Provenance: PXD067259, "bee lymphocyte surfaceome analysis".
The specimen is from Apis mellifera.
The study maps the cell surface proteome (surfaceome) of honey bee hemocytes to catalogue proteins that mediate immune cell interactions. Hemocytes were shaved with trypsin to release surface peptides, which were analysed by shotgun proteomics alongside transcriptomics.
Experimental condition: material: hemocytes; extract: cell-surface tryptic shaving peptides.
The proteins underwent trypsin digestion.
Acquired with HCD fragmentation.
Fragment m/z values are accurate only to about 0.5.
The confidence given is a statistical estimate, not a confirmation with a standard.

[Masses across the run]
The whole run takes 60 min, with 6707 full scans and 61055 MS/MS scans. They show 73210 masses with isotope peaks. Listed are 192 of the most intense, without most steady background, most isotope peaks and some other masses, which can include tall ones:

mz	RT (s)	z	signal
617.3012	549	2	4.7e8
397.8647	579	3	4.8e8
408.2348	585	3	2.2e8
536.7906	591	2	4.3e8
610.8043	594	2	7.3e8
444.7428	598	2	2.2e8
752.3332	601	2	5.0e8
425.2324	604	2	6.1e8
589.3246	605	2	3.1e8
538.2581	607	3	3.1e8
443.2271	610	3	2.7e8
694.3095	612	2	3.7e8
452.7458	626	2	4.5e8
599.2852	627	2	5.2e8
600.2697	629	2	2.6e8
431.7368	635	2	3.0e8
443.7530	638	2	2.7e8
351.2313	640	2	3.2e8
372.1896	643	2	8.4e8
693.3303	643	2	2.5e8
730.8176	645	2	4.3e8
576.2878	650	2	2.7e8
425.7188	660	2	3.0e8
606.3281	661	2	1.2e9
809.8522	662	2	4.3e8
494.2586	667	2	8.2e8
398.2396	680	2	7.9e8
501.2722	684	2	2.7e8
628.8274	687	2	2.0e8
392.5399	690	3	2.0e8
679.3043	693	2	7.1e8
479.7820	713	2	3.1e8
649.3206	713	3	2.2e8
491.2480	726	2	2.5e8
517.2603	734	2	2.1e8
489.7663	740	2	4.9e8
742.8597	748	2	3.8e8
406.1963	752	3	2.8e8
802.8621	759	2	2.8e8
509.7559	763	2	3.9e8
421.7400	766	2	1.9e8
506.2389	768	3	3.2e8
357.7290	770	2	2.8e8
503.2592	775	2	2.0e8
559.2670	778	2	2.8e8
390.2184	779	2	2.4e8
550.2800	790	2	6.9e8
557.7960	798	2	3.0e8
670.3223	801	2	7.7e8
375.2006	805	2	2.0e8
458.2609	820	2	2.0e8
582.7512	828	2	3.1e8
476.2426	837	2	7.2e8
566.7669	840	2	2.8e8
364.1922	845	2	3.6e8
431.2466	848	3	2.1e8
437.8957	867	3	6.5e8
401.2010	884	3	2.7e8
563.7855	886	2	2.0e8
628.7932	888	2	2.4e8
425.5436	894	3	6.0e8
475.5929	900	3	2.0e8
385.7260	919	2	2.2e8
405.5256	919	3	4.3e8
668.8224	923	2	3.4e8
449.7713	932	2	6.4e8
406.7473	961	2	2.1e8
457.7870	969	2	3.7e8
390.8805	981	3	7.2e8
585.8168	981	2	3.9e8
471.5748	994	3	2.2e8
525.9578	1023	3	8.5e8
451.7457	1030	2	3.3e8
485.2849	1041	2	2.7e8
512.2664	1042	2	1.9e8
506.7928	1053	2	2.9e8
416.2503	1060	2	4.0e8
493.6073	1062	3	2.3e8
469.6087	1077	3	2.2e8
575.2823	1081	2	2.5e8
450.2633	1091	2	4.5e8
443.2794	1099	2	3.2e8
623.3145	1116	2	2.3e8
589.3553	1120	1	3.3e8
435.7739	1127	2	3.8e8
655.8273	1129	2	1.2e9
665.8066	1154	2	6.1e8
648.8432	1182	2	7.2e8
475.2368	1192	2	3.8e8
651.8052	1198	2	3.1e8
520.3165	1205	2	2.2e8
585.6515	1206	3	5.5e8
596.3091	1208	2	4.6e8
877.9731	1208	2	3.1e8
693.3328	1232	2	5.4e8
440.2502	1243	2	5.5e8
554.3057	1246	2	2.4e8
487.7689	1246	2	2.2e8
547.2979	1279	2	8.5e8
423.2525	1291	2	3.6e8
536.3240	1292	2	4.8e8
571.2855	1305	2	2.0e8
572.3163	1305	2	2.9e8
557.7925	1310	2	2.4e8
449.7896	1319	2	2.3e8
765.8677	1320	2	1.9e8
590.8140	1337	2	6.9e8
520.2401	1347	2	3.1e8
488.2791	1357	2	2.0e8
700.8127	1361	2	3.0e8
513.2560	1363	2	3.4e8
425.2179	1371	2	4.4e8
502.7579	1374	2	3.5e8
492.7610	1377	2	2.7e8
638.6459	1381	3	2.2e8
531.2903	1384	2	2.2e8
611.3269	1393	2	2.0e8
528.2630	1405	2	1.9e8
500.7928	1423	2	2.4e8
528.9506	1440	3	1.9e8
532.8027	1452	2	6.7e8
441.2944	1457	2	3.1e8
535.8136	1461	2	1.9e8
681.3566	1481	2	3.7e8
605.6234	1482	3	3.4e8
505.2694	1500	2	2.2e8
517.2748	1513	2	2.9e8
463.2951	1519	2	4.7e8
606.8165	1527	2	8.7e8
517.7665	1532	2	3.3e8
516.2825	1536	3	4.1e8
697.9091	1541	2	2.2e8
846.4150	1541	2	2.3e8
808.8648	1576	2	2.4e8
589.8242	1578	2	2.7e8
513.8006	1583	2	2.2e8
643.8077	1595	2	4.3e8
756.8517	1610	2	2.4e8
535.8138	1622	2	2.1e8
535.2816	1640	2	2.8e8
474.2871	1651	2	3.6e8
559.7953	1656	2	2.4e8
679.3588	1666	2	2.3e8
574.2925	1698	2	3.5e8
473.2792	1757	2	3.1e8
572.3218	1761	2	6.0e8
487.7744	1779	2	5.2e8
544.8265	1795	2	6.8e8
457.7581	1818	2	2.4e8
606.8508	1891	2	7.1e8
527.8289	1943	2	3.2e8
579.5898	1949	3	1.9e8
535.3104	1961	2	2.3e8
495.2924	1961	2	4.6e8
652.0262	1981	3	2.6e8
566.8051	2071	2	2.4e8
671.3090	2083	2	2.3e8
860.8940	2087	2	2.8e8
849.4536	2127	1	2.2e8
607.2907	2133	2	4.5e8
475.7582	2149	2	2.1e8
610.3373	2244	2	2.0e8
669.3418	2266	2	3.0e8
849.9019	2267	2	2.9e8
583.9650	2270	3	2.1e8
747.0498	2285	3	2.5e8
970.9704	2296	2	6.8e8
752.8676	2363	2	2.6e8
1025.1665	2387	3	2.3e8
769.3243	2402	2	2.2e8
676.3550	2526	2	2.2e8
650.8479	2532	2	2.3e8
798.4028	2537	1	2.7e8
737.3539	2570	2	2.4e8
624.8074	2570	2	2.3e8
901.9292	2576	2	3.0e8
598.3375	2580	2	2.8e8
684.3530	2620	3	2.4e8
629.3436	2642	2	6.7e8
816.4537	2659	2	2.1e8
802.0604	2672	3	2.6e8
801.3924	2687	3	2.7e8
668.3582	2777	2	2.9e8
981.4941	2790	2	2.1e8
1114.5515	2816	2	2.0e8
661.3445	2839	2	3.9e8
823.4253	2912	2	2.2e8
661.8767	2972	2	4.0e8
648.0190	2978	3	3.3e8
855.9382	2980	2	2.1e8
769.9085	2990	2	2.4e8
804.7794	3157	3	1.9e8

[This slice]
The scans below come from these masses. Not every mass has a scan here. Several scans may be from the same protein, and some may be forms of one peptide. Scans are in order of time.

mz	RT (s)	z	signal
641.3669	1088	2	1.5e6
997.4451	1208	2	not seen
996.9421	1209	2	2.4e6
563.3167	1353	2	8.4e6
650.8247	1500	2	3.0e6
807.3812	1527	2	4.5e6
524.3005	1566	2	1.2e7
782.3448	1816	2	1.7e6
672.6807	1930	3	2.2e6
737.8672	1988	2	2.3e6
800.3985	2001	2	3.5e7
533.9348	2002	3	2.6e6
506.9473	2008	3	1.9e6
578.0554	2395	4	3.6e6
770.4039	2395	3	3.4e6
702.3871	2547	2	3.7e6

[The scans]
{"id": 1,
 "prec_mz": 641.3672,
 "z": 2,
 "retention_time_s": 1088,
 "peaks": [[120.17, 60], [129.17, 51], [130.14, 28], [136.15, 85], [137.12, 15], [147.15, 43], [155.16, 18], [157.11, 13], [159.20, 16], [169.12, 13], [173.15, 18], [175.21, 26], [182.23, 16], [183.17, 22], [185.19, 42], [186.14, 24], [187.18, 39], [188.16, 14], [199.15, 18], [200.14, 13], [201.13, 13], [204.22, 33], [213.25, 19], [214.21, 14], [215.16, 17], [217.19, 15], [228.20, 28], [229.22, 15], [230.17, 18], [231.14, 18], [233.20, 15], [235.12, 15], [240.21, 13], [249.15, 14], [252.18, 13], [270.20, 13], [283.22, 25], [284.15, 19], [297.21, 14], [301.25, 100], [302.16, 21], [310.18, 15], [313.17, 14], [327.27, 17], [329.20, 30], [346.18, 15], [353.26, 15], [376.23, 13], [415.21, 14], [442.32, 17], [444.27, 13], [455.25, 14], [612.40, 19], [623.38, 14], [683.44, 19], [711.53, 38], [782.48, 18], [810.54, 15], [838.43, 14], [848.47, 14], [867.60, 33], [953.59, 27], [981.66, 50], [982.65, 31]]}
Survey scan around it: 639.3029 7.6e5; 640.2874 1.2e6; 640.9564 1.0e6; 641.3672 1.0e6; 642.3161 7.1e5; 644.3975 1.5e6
Peak assignments: 147.15 = y1 +K; 204.22 = y2 +G; 415.21 = y4 +NP; 953.59 = y10; 214.21 = b2 +RG; 329.20 = b3 +D; 442.32 = b4 +I; 612.40 = b6 +IG; 711.53 = b7 +V; 810.54 = b8 +V; 867.60 = b9 +G; 981.66 = b10 +N; 187.18 = y2-17; 283.22 = y3-18; 455.25 = y5-17; 683.44 = a7; 129.17 = a1 or y1-18; 301.25 = y3 or a3; 982.65 = b10+i
Rank 1: RGDIIGVVGNPGK
Posterior probability: 99%
Next best: none in contention
From: Lysine--tRNA ligase (551538, A0A7M7GVV0)

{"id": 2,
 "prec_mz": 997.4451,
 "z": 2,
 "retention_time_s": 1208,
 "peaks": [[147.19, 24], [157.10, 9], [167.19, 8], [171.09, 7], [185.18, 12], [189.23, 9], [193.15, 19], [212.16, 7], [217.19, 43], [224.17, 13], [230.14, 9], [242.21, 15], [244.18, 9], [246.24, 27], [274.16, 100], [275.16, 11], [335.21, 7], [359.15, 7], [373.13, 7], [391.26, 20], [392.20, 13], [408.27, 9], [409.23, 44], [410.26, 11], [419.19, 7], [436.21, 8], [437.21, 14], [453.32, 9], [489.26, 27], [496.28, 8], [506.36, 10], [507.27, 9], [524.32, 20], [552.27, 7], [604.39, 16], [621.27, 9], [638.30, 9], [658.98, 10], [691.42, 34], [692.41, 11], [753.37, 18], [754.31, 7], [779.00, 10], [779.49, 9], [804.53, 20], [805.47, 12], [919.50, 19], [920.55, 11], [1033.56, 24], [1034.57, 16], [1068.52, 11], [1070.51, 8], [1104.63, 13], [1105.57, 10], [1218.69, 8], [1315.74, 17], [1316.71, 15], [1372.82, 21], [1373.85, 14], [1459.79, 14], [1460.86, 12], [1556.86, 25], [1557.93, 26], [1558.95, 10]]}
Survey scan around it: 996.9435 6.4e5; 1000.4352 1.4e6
Peak assignments: 147.19 = y1 +K; 489.26 = y4 +NEV; 604.39 = y5 +D; 691.42 = y6 +S; 804.53 = y7 +L; 919.50 = y8 +D; 1033.56 = y9 +N; 1104.63 = y10 +A; 1218.69 = y11 +N; 1315.74 = y12 +P; 1372.82 = y13 +G; 1459.79 = y14 +S; 1556.86 = y15 +P; 779.00 = y15(2+); 217.19 = b2 +TD; 274.16 = b3 +G; 437.21 = b4 +Y; 621.27 = b6 +PS; 419.19 = b4-18; 189.23 = a2; 409.23 = a4; 506.36 = a5; 246.24 = y2 or a3; 692.41 = y6+i; 805.47 = y7+i; 920.55 = y8+i; 1034.57 = y9+i; 1105.57 = y10+i; 1316.71 = y12+i; 1373.85 = y13+i; 1460.86 = y14+i; 1557.93 = y15+i
Rank 1: TDGYPSGPNANDLSDNEVK via the M+1 peak
Posterior probability: 99%
Next best: none in contention
From: ATP-dependent zinc metalloprotease YME1 homolog isoform X1 (409178, A0A7M7TEZ1)

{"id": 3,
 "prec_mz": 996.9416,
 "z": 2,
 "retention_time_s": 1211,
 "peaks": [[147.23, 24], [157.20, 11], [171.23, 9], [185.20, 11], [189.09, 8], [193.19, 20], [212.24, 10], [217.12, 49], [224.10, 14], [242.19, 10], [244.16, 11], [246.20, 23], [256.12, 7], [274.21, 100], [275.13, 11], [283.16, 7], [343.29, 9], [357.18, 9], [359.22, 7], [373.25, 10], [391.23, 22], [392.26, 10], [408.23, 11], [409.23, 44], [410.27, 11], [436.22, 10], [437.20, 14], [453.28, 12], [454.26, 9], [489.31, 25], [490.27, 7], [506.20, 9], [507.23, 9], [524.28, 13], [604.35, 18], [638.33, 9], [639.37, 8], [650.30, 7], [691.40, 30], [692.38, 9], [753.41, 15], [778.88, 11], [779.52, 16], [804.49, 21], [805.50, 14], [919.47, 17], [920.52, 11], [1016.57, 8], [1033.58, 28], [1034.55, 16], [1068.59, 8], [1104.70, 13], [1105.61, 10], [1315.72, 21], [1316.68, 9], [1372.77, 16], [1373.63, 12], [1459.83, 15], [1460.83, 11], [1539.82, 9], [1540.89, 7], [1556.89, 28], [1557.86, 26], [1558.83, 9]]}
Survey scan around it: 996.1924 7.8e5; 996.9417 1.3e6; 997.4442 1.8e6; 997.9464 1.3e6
Peak assignments: 147.23 = y1 +K; 489.31 = y4 +NEV; 604.35 = y5 +D; 691.40 = y6 +S; 804.49 = y7 +L; 919.47 = y8 +D; 1033.58 = y9 +N; 1104.70 = y10 +A; 1315.72 = y12 +PN; 1372.77 = y13 +G; 1459.83 = y14 +S; 1556.89 = y15 +P; 778.88 = y15(2+); 217.12 = b2 +TD; 274.21 = b3 +G; 437.20 = b4 +Y; 1016.57 = y9-17; 1539.82 = y15-17; 256.12 = b3-18; 189.09 = a2; 409.23 = a4; 506.20 = a5; 650.30 = a7; 246.20 = a3 or y2; 490.27 = y4+i; 692.38 = y6+i; 805.50 = y7+i; 920.52 = y8+i; 1034.55 = y9+i; 1105.61 = y10+i; 1316.68 = y12+i; 1373.63 = y13+i; 1460.83 = y14+i; 1540.89 = y15-17+i; 1557.86 = y15+i
Rank 1: TDGYPSGPNANDLSDNEVK
Posterior probability: 99%
Next best: none in contention
From: ATP-dependent zinc metalloprotease YME1 homolog isoform X1 (409178, A0A7M7TEZ1)

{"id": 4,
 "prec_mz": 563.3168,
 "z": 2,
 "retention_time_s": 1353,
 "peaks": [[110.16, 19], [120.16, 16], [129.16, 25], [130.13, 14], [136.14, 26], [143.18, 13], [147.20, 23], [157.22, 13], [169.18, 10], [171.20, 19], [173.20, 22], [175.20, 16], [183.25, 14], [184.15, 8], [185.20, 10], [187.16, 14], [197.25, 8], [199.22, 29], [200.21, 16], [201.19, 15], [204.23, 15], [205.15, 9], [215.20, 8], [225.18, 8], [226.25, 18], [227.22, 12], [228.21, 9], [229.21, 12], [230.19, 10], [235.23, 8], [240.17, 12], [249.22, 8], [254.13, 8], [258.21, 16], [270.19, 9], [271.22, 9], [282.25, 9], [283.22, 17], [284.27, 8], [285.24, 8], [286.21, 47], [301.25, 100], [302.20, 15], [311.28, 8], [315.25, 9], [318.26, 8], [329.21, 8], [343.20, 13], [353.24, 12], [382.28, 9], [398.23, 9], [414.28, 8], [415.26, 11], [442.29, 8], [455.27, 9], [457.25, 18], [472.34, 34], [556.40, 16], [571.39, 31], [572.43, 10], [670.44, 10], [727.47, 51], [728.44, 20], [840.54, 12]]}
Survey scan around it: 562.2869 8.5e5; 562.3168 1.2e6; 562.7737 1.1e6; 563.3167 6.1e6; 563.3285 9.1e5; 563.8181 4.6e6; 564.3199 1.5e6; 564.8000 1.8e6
Compared with scan 1, this peptide measures about 156.10 Da lighter. Recurring here: that scan's y1, y2 and y4. Moved by the same mass: scan 1's b3 to 173.20 (b2 here), b4 to 286.21 (b3 here).
Peak assignments: 147.20 = y1 +K; 204.23 = y2 +G; 301.25 = y3 +P; 415.26 = y4 +N; 472.34 = y5 +G; 571.39 = y6 +V; 670.44 = y7 +V; 727.47 = y8 +G; 840.54 = y9 +I; 173.20 = b2 +GD; 286.21 = b3 +I; 129.16 = y1-18; 187.16 = y2-17; 283.22 = y3-18; 398.23 = y4-17; 455.27 = y5-17; 258.21 = a3; 572.43 = y6+i; 728.44 = y8+i
Rank 1: GDIIGVVGNPGK
Posterior probability: 99%
Next best: none in contention
From: Lysine--tRNA ligase (551538, A0A7M7GVV0)

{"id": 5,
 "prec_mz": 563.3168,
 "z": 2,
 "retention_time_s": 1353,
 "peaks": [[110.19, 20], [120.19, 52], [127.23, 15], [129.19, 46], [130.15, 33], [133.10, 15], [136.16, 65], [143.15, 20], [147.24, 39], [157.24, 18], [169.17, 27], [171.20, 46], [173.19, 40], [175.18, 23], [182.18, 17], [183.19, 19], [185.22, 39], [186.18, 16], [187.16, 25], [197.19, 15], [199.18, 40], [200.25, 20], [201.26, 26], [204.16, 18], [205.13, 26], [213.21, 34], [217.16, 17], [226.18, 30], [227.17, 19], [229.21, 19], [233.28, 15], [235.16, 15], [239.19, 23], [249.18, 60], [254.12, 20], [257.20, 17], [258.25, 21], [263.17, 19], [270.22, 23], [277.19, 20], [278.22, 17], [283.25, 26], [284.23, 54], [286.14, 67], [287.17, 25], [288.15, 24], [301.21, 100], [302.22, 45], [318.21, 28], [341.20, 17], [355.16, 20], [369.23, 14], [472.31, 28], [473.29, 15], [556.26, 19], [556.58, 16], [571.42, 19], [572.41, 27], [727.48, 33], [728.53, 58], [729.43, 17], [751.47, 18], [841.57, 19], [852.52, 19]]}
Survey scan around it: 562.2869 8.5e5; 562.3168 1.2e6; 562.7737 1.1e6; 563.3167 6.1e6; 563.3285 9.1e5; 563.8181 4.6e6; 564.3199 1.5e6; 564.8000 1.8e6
Same precursor as scan 4 and at about the same time. Shared peaks include scan 4's b2, b3, y1, y2, y3, y5, y6 and y8.
Peak assignments: 147.24 = y1 +K; 204.16 = y2 +G; 301.21 = y3 +P; 472.31 = y5 +GN; 571.42 = y6 +V; 727.48 = y8 +GV; 173.19 = b2 +GD; 286.14 = b3 +I; 129.19 = y1-18; 187.16 = y2-17; 283.25 = y3-18; 258.25 = a3
Rank 1: GDIIGVVGNPGK
Posterior probability: 99%
Next best: none in contention
From: Lysine--tRNA ligase (551538, A0A7M7GVV0)

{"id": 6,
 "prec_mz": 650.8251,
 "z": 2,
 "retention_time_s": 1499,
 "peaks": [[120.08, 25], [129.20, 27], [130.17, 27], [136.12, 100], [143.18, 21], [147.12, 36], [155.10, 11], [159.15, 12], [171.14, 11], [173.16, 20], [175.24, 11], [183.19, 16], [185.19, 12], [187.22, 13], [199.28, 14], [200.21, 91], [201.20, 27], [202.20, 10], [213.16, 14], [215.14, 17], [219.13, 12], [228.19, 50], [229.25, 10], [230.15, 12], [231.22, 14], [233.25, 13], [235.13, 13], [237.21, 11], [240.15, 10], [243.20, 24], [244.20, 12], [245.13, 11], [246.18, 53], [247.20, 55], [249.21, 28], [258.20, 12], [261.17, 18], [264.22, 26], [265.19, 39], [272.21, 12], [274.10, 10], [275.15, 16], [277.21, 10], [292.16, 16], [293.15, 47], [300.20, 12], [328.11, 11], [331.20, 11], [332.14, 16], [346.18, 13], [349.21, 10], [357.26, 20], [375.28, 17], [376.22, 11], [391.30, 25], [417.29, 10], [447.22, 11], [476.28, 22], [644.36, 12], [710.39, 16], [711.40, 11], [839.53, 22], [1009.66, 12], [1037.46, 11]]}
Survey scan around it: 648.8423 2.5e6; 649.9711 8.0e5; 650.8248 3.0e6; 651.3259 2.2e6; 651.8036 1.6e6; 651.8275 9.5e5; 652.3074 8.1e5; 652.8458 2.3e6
Peak assignments: 147.12 = y1 +K; 246.18 = y2 +V; 375.28 = y3 +E; 476.28 = y4 +T; 710.39 = y6 +AY; 839.53 = y7 +E; 1009.66 = y9 +GL; 292.16 = b2 +QY; 349.21 = b3 +G; 129.20 = y1-18; 228.19 = y2-18; 357.26 = y3-18; 274.10 = b2-18; 275.15 = b2-17; 331.20 = b3-18; 332.14 = b3-17; 644.36 = b6-18; 1037.46 = b9-18; 264.22 = a2; 136.12 = immonium Y
Rank 1: QYGLEAYTEVK
Posterior probability: 99%
Next best: none in contention
From: Aldehyde dehydrogenase, mitochondrial (550687, A0A7M7R7A7)

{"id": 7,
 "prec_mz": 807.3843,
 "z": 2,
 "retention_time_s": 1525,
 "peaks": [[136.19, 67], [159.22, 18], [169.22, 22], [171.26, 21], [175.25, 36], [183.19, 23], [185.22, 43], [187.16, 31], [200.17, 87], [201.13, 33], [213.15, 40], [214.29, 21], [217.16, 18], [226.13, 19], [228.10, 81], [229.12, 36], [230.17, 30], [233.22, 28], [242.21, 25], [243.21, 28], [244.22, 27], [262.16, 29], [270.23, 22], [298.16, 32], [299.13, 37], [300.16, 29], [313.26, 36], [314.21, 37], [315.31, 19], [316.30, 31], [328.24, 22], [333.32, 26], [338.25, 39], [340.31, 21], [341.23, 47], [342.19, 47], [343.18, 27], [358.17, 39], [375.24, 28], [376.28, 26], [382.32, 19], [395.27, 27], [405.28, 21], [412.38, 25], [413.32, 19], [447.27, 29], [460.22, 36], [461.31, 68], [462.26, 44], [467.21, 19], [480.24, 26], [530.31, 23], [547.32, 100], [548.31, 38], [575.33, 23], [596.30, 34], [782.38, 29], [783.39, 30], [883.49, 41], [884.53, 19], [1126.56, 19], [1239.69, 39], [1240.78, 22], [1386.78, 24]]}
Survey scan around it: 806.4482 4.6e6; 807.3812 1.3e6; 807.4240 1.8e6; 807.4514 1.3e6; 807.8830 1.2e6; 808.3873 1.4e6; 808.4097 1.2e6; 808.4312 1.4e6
Peak assignments: 175.25 = y1 +R; 338.25 = y2 +Y; 467.21 = y3 +E; 596.30 = y4 +E; 782.38 = y6 +SV; 883.49 = y7 +T; 1239.69 = y10 +NNQ; 1386.78 = y11 +F; 228.10 = b2 +NL; 375.24 = b3 +F; 358.17 = b3-17; 200.17 = a2; 461.31 = a4; 575.33 = a5; 136.19 = immonium Y; 884.53 = y7+i; 1240.78 = y10+i
Rank 1: NLFNNQTSVEEYR
Posterior probability: 90%
Next best: none in contention
From: ATP-dependent zinc metalloprotease YME1 homolog isoform X1 (409178, A0A7M7TEZ1)

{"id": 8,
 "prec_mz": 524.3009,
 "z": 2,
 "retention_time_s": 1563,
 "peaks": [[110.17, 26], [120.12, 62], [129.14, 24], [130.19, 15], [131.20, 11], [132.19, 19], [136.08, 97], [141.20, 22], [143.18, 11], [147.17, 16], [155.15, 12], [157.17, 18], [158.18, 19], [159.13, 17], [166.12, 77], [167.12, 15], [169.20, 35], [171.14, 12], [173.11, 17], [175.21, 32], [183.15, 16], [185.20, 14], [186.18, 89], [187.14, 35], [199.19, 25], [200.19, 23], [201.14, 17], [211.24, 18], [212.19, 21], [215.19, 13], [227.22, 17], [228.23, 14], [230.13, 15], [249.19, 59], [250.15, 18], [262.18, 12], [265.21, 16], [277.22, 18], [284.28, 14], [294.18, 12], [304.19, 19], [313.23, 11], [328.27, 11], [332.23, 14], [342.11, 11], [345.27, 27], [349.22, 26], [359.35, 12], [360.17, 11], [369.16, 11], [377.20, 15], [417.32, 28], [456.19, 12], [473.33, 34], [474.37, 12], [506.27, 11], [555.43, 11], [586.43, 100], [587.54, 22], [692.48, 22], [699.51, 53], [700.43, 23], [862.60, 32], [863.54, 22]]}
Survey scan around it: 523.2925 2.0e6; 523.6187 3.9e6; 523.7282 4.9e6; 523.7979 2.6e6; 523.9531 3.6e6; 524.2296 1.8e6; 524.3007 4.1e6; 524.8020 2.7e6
Peak assignments: 175.21 = y1 +R; 345.27 = y3 +GL; 473.33 = y4 +Q; 586.43 = y5 +I; 699.51 = y6 +I; 862.60 = y7 +Y; 186.18 = b2 +AN; 349.22 = b3 +Y; 157.17 = y1-18; 328.27 = y3-17; 169.20 = b2-17; 332.23 = b3-17; 158.18 = a2 or y1-17; 136.08 = immonium Y; 474.37 = y4+i; 587.54 = y5+i; 700.43 = y6+i; 863.54 = y7+i
Rank 1: ANYIIQGLR
Posterior probability: 99%
Next best: none in contention
From: Aldehyde dehydrogenase, mitochondrial (550687, A0A7M7R7A7)

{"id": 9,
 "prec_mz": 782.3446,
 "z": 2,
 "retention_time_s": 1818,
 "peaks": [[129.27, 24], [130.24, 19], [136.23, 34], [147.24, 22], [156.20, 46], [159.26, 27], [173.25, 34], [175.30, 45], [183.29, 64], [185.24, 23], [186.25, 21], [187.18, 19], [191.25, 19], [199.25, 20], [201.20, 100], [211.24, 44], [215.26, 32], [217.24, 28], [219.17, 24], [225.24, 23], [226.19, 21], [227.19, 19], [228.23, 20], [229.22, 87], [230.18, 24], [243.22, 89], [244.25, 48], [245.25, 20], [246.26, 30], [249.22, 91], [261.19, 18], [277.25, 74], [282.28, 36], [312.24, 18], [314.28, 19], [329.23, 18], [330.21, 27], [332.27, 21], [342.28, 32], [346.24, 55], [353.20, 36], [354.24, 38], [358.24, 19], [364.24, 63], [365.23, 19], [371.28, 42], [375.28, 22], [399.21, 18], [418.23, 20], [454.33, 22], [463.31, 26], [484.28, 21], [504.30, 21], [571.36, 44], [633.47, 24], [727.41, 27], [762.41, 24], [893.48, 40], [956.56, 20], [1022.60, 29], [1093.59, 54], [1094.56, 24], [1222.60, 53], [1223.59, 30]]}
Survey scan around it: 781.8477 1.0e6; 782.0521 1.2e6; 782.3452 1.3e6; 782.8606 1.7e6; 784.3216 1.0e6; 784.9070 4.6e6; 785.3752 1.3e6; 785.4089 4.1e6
Peak assignments: 175.30 = y1 +R; 246.26 = y2 +A; 375.28 = y3 +E; 504.30 = y4 +E; 633.47 = y5 +E; 762.41 = y6 +E; 893.48 = y7 +M; 1022.60 = y8 +E; 1093.59 = y9 +A; 1222.60 = y10 +E; 229.22 = b2 +DL; 342.28 = b3 +I; 228.23 = y2-18; 358.24 = y3-17; 211.24 = b2-18; 454.33 = b4-17; 201.20 = a2; 314.28 = a3; 1094.56 = y9+i; 1223.59 = y10+i
Rank 1: DLIEAEMEEEEAR
Posterior probability: 99%
Next best: none in contention
From: Something about silencing protein 10 (LOC413529, A0A7M7R9P9)

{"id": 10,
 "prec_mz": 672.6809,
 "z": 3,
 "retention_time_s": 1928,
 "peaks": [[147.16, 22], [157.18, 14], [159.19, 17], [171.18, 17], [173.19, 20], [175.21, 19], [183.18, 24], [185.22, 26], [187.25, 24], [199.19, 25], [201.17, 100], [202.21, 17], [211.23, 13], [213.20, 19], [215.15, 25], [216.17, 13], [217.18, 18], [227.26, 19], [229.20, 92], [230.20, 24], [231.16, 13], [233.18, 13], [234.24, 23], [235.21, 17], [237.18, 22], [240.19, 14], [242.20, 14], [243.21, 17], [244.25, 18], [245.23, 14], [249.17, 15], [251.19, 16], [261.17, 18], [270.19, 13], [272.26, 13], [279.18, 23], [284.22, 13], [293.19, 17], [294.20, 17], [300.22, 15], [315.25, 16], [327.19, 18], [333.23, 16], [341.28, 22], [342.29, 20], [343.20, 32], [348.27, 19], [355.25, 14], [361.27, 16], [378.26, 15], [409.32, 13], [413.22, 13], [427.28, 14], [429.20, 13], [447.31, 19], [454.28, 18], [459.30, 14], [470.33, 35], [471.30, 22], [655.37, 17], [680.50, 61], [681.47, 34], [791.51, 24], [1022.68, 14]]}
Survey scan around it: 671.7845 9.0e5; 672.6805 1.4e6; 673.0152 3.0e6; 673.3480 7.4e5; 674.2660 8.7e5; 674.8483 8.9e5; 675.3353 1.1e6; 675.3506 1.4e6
Peak assignments: 147.16 = y1 +K; 261.17 = y3 +GG; 680.50 = y7; 201.17 = b2 +VT; 413.22 = b4 +PD; 243.21 = y3-18; 300.22 = y4-18; 447.31 = y5-18; 183.18 = b2-18; 173.19 = a2; 270.19 = a3; 681.47 = y7+i
Rank 1: VTPDVVFVFGFQTNFGGGK
Posterior probability: 15%
Next best: SPGKTSPAGMIGSREGTGIGR [10%]
More than one sequence is compatible with the scan.

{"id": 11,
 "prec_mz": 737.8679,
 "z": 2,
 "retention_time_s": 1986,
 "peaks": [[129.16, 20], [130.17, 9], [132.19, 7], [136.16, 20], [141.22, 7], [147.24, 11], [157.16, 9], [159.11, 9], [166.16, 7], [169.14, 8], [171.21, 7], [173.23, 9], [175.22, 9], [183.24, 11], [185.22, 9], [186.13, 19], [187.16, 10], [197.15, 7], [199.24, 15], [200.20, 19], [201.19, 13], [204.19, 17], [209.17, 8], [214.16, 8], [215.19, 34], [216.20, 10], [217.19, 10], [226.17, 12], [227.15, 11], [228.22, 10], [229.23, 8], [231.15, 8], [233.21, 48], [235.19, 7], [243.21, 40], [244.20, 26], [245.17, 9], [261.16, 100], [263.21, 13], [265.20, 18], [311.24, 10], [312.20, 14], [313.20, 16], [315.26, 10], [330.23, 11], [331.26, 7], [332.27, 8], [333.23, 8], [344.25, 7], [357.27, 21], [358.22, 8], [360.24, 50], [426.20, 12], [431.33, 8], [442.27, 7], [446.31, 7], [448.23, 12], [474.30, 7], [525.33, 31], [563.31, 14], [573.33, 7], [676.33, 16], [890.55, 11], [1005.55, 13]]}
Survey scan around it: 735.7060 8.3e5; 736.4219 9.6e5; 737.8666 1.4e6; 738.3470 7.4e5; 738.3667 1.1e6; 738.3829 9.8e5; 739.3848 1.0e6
Peak assignments: 147.24 = y1 +K; 204.19 = y2 +G; 333.23 = y3 +E; 448.23 = y4 +D; 563.31 = y5 +D; 676.33 = y6 +I; 890.55 = y8 +TI; 1005.55 = y9 +D; 243.21 = b2 +IE; 357.27 = b3 +N; 129.16 = y1-18; 186.13 = y2-18; 315.26 = y3-18; 215.19 = a2; 442.27 = a4
Rank 1: IENIDTIIDDEGK
Posterior probability: 99%
Next best: none in contention
From: Something about silencing protein 10 (LOC413529, A0A7M7R9P9)

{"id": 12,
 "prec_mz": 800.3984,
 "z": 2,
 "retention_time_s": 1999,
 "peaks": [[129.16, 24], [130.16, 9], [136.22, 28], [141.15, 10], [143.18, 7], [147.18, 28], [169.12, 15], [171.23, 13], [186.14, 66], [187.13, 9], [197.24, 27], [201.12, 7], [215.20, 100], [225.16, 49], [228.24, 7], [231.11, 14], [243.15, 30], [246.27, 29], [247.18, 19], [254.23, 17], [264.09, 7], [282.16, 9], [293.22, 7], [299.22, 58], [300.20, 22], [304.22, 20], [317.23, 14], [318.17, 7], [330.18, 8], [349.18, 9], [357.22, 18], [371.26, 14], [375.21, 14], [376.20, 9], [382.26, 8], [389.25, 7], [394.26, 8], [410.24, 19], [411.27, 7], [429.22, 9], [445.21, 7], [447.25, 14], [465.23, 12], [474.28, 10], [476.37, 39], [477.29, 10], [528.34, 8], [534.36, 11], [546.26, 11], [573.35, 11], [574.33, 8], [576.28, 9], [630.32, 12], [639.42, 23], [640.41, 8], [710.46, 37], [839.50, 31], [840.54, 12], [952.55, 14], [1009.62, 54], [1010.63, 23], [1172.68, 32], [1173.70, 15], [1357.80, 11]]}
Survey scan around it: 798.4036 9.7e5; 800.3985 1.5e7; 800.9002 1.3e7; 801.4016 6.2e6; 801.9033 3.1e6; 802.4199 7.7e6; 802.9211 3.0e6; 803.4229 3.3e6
Relative to scan 6, the neutral mass is about 299.15 Da heavier. Shared peaks include scan 6's y1, y2, y3, y4, y6, y7 and y9.
Peak assignments: 147.18 = y1 +K; 246.27 = y2 +V; 375.21 = y3 +E; 476.37 = y4 +T; 639.42 = y5 +Y; 710.46 = y6 +A; 839.50 = y7 +E; 952.55 = y8 +L; 1009.62 = y9 +G; 1172.68 = y10 +Y; 1357.80 = y12 +GQ; 243.15 = b2 +EL; 300.20 = b3 +G; 129.16 = y1-18; 228.24 = y2-18; 357.22 = y3-18; 225.16 = b2-18; 282.16 = b3-18; 410.24 = b4-18; 573.35 = b5-18; 630.32 = b6-18; 215.20 = a2; 136.22 = immonium Y; 477.29 = y4+i; 640.41 = y5+i; 840.54 = y7+i; 1010.63 = y9+i; 1173.70 = y10+i
Rank 1: ELGQYGLEAYTEVK
Posterior probability: 99%
Next best: none in contention
From: Aldehyde dehydrogenase, mitochondrial (550687, A0A7M7R7A7)

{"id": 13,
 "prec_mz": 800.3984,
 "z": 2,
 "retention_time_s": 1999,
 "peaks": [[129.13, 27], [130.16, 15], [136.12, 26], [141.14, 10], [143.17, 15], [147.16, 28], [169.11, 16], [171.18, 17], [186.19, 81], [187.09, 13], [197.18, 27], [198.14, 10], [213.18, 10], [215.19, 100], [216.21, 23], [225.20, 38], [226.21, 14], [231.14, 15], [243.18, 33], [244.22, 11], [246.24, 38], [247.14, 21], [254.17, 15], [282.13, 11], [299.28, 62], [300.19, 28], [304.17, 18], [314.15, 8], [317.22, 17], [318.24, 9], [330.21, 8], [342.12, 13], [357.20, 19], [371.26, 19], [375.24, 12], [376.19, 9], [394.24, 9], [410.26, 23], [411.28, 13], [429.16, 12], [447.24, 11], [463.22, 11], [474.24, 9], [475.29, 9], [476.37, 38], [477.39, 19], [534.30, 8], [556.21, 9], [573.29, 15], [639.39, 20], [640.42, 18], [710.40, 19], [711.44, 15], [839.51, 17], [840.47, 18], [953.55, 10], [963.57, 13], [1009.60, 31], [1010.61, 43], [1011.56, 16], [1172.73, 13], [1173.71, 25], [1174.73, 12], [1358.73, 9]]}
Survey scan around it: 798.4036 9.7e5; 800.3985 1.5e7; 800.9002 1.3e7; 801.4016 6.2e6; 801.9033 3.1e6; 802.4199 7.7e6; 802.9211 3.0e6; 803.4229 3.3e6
The same precursor as scan 12 and at about the same time. The peaks in common include that scan's y2, y3, y4, y5, y6, y7, y9 and y10.
Peak assignments: 147.16 = y1 +K; 246.24 = y2 +V; 375.24 = y3 +E; 476.37 = y4 +T; 639.39 = y5 +Y; 710.40 = y6 +A; 839.51 = y7 +E; 1009.60 = y9 +GL; 1172.73 = y10 +Y; 243.18 = b2 +EL; 300.19 = b3 +G; 129.13 = y1-18; 225.20 = b2-18; 282.13 = b3-18; 410.26 = b4-18; 573.29 = b5-18; 215.19 = a2; 136.12 = immonium Y
Rank 1: ELGQYGLEAYTEVK
Posterior probability: 99%
Next best: none in contention
From: Aldehyde dehydrogenase, mitochondrial (550687, A0A7M7R7A7)

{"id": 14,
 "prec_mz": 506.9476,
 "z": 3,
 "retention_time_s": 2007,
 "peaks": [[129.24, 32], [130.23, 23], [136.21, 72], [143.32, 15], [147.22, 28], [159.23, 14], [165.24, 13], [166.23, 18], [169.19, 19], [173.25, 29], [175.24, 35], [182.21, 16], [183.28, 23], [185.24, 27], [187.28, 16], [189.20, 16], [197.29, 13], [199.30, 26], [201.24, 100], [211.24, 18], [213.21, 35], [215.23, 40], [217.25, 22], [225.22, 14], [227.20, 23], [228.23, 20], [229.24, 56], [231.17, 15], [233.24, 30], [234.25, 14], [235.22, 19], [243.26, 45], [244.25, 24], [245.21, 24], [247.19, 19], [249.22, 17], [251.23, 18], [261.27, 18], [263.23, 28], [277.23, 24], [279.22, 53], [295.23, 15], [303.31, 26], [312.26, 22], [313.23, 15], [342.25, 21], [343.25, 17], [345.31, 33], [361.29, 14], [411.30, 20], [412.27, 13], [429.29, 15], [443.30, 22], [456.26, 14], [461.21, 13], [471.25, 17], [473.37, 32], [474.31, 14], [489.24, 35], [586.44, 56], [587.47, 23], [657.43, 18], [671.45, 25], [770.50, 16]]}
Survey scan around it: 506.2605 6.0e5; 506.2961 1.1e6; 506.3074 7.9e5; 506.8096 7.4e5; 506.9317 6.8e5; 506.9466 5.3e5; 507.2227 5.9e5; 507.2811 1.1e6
Compared with scan 8, this peptide measures about 471.23 Da heavier. Recurring here: scan 8's y1, y3, y4 and y5. Shifted by that mass: that scan's b2 to 657.43 (b6 here).
Peak assignments: 175.24 = y1 +R; 345.31 = y3 +GL; 473.37 = y4 +Q; 586.44 = y5 +I; 489.24 = y8(2+) +NYI; 229.24 = b2 +DI; 657.43 = b6; 201.24 = a2; 136.21 = immonium Y; 587.47 = y5+i
Rank 1: DIDKANYIIQGLR
Posterior probability: 98%
Next best: none in contention
From: Aldehyde dehydrogenase, mitochondrial (550687, A0A7M7R7A7)

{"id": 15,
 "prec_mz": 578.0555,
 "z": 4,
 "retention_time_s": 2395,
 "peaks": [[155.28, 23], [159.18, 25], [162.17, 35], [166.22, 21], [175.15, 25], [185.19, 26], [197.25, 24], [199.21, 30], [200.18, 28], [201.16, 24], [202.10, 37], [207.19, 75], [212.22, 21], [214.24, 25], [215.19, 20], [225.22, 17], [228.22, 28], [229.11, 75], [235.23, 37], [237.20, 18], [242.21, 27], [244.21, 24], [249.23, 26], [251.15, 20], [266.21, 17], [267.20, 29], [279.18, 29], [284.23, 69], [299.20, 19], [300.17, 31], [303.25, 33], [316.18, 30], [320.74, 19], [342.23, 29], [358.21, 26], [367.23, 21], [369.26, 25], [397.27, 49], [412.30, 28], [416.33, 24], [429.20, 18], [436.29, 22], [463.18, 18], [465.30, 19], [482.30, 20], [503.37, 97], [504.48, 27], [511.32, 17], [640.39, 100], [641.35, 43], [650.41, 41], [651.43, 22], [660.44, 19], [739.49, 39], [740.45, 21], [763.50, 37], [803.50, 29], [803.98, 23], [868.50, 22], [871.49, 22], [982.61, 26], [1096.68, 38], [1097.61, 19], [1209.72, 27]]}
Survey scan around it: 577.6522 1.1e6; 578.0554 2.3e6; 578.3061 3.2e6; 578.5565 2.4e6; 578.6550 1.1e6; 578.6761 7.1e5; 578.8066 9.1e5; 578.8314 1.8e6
Peak assignments: 175.15 = y1 +R; 303.25 = y3 +AG; 416.33 = y4 +I; 503.37 = y5 +S; 640.39 = y6 +H; 320.74 = y6(2+); 739.49 = y7 +V; 868.50 = y8 +E; 982.61 = y9 +N; 1096.68 = y10 +N; 1209.72 = y11 +L; 803.50 = y15(2+); 235.23 = b2 +FS; 463.18 = b4 +NN; 214.24 = y2-18; 207.19 = a2; 504.48 = y5+i; 641.35 = y6+i; 740.45 = y7+i; 1097.61 = y10+i
Rank 1: FSNNLKPGEILNNEVHSIAGR
Posterior probability: 99%
Next best: none in contention
From: Lysine--tRNA ligase (551538, A0A7M7GVV0)

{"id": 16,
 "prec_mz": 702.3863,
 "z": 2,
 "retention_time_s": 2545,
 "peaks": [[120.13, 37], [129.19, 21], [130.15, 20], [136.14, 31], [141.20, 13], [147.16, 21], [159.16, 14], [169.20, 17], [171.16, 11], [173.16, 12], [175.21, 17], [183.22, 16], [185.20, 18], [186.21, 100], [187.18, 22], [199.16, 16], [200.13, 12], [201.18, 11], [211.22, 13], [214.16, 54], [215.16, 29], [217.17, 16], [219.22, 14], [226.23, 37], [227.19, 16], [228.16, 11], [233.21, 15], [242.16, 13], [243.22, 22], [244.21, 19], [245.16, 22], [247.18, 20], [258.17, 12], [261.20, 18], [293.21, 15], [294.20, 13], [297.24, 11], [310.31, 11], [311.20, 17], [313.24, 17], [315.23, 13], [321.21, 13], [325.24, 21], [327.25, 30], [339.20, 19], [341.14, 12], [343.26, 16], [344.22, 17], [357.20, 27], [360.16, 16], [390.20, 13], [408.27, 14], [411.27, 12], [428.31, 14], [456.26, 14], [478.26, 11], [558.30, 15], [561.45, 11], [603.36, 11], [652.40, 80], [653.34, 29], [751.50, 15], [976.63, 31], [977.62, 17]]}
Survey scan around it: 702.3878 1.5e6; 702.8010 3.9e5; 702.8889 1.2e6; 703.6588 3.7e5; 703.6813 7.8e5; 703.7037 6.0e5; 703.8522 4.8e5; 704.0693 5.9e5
Peak assignments: 147.16 = y1 +K; 294.20 = y2 +F; 408.27 = y4 +GG; 652.40 = y6 +PF; 751.50 = y7 +V; 976.63 = y9 +PQ; 214.16 = b2 +NV; 327.25 = b3 +L; 428.31 = b4 +T; 310.31 = b3-17; 411.27 = b4-17; 186.21 = a2; 120.13 = immonium F; 977.62 = y9+i
Rank 1: NVLTPQVPFGGFK
Posterior probability: 99%
Next best: none in contention
From: Aldehyde dehydrogenase, mitochondrial (550687, A0A7M7R7A7)

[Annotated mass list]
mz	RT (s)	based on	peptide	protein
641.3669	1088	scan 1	RGDIIGVVGNPGK	Lysine--tRNA ligase (A0A7M7GVV0)
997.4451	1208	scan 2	TDGYPSGPNANDLSDNEVK via the M+1 peak	ATP-dependent zinc metalloprotease YME1 homolog isoform X1 (A0A7M7TEZ1)
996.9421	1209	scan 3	TDGYPSGPNANDLSDNEVK	ATP-dependent zinc metalloprotease YME1 homolog isoform X1 (A0A7M7TEZ1)
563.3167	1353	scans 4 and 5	GDIIGVVGNPGK	Lysine--tRNA ligase (A0A7M7GVV0)
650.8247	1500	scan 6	QYGLEAYTEVK	Aldehyde dehydrogenase, mitochondrial (A0A7M7R7A7)
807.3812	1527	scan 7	NLFNNQTSVEEYR	ATP-dependent zinc metalloprotease YME1 homolog isoform X1 (A0A7M7TEZ1)
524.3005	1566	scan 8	ANYIIQGLR	Aldehyde dehydrogenase, mitochondrial (A0A7M7R7A7)
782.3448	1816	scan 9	DLIEAEMEEEEAR	Something about silencing protein 10 (A0A7M7R9P9)
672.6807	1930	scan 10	VTPDVVFVFGFQTNFGGGK (only a guess)	-
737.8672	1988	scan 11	IENIDTIIDDEGK	Something about silencing protein 10 (A0A7M7R9P9)
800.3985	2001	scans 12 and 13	ELGQYGLEAYTEVK	Aldehyde dehydrogenase, mitochondrial (A0A7M7R7A7)
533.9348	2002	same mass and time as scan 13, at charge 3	ELGQYGLEAYTEVK	Aldehyde dehydrogenase, mitochondrial (A0A7M7R7A7)
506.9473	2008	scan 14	DIDKANYIIQGLR	Aldehyde dehydrogenase, mitochondrial (A0A7M7R7A7)
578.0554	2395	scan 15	FSNNLKPGEILNNEVHSIAGR	Lysine--tRNA ligase (A0A7M7GVV0)
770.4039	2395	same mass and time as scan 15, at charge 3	FSNNLKPGEILNNEVHSIAGR	Lysine--tRNA ligase (A0A7M7GVV0)
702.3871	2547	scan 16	NVLTPQVPFGGFK	Aldehyde dehydrogenase, mitochondrial (A0A7M7R7A7)

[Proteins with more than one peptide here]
- Scans 1, 4, 5 and 15: 3 peptides of Lysine--tRNA ligase (551538, A0A7M7GVV0). These scans cover residues 122-142 and 189-201 of its 611 residues.
- Scans 2, 3 and 7: 2 peptides of ATP-dependent zinc metalloprotease YME1 homolog isoform X1 (409178, A0A7M7TEZ1). These scans cover residues 199-211 and 649-667 of its 734 residues.
- Scans 6, 8, 12, 13, 14 and 16: 5 peptides of Aldehyde dehydrogenase, mitochondrial (550687, A0A7M7R7A7). These scans cover residues 445-457, 467-479 and 486-499 of its 510 residues.
- Scans 9 and 11: 2 peptides of Something about silencing protein 10 (LOC413529, A0A7M7R9P9). These scans cover residues 127-139 and 374-386 of its 457 residues.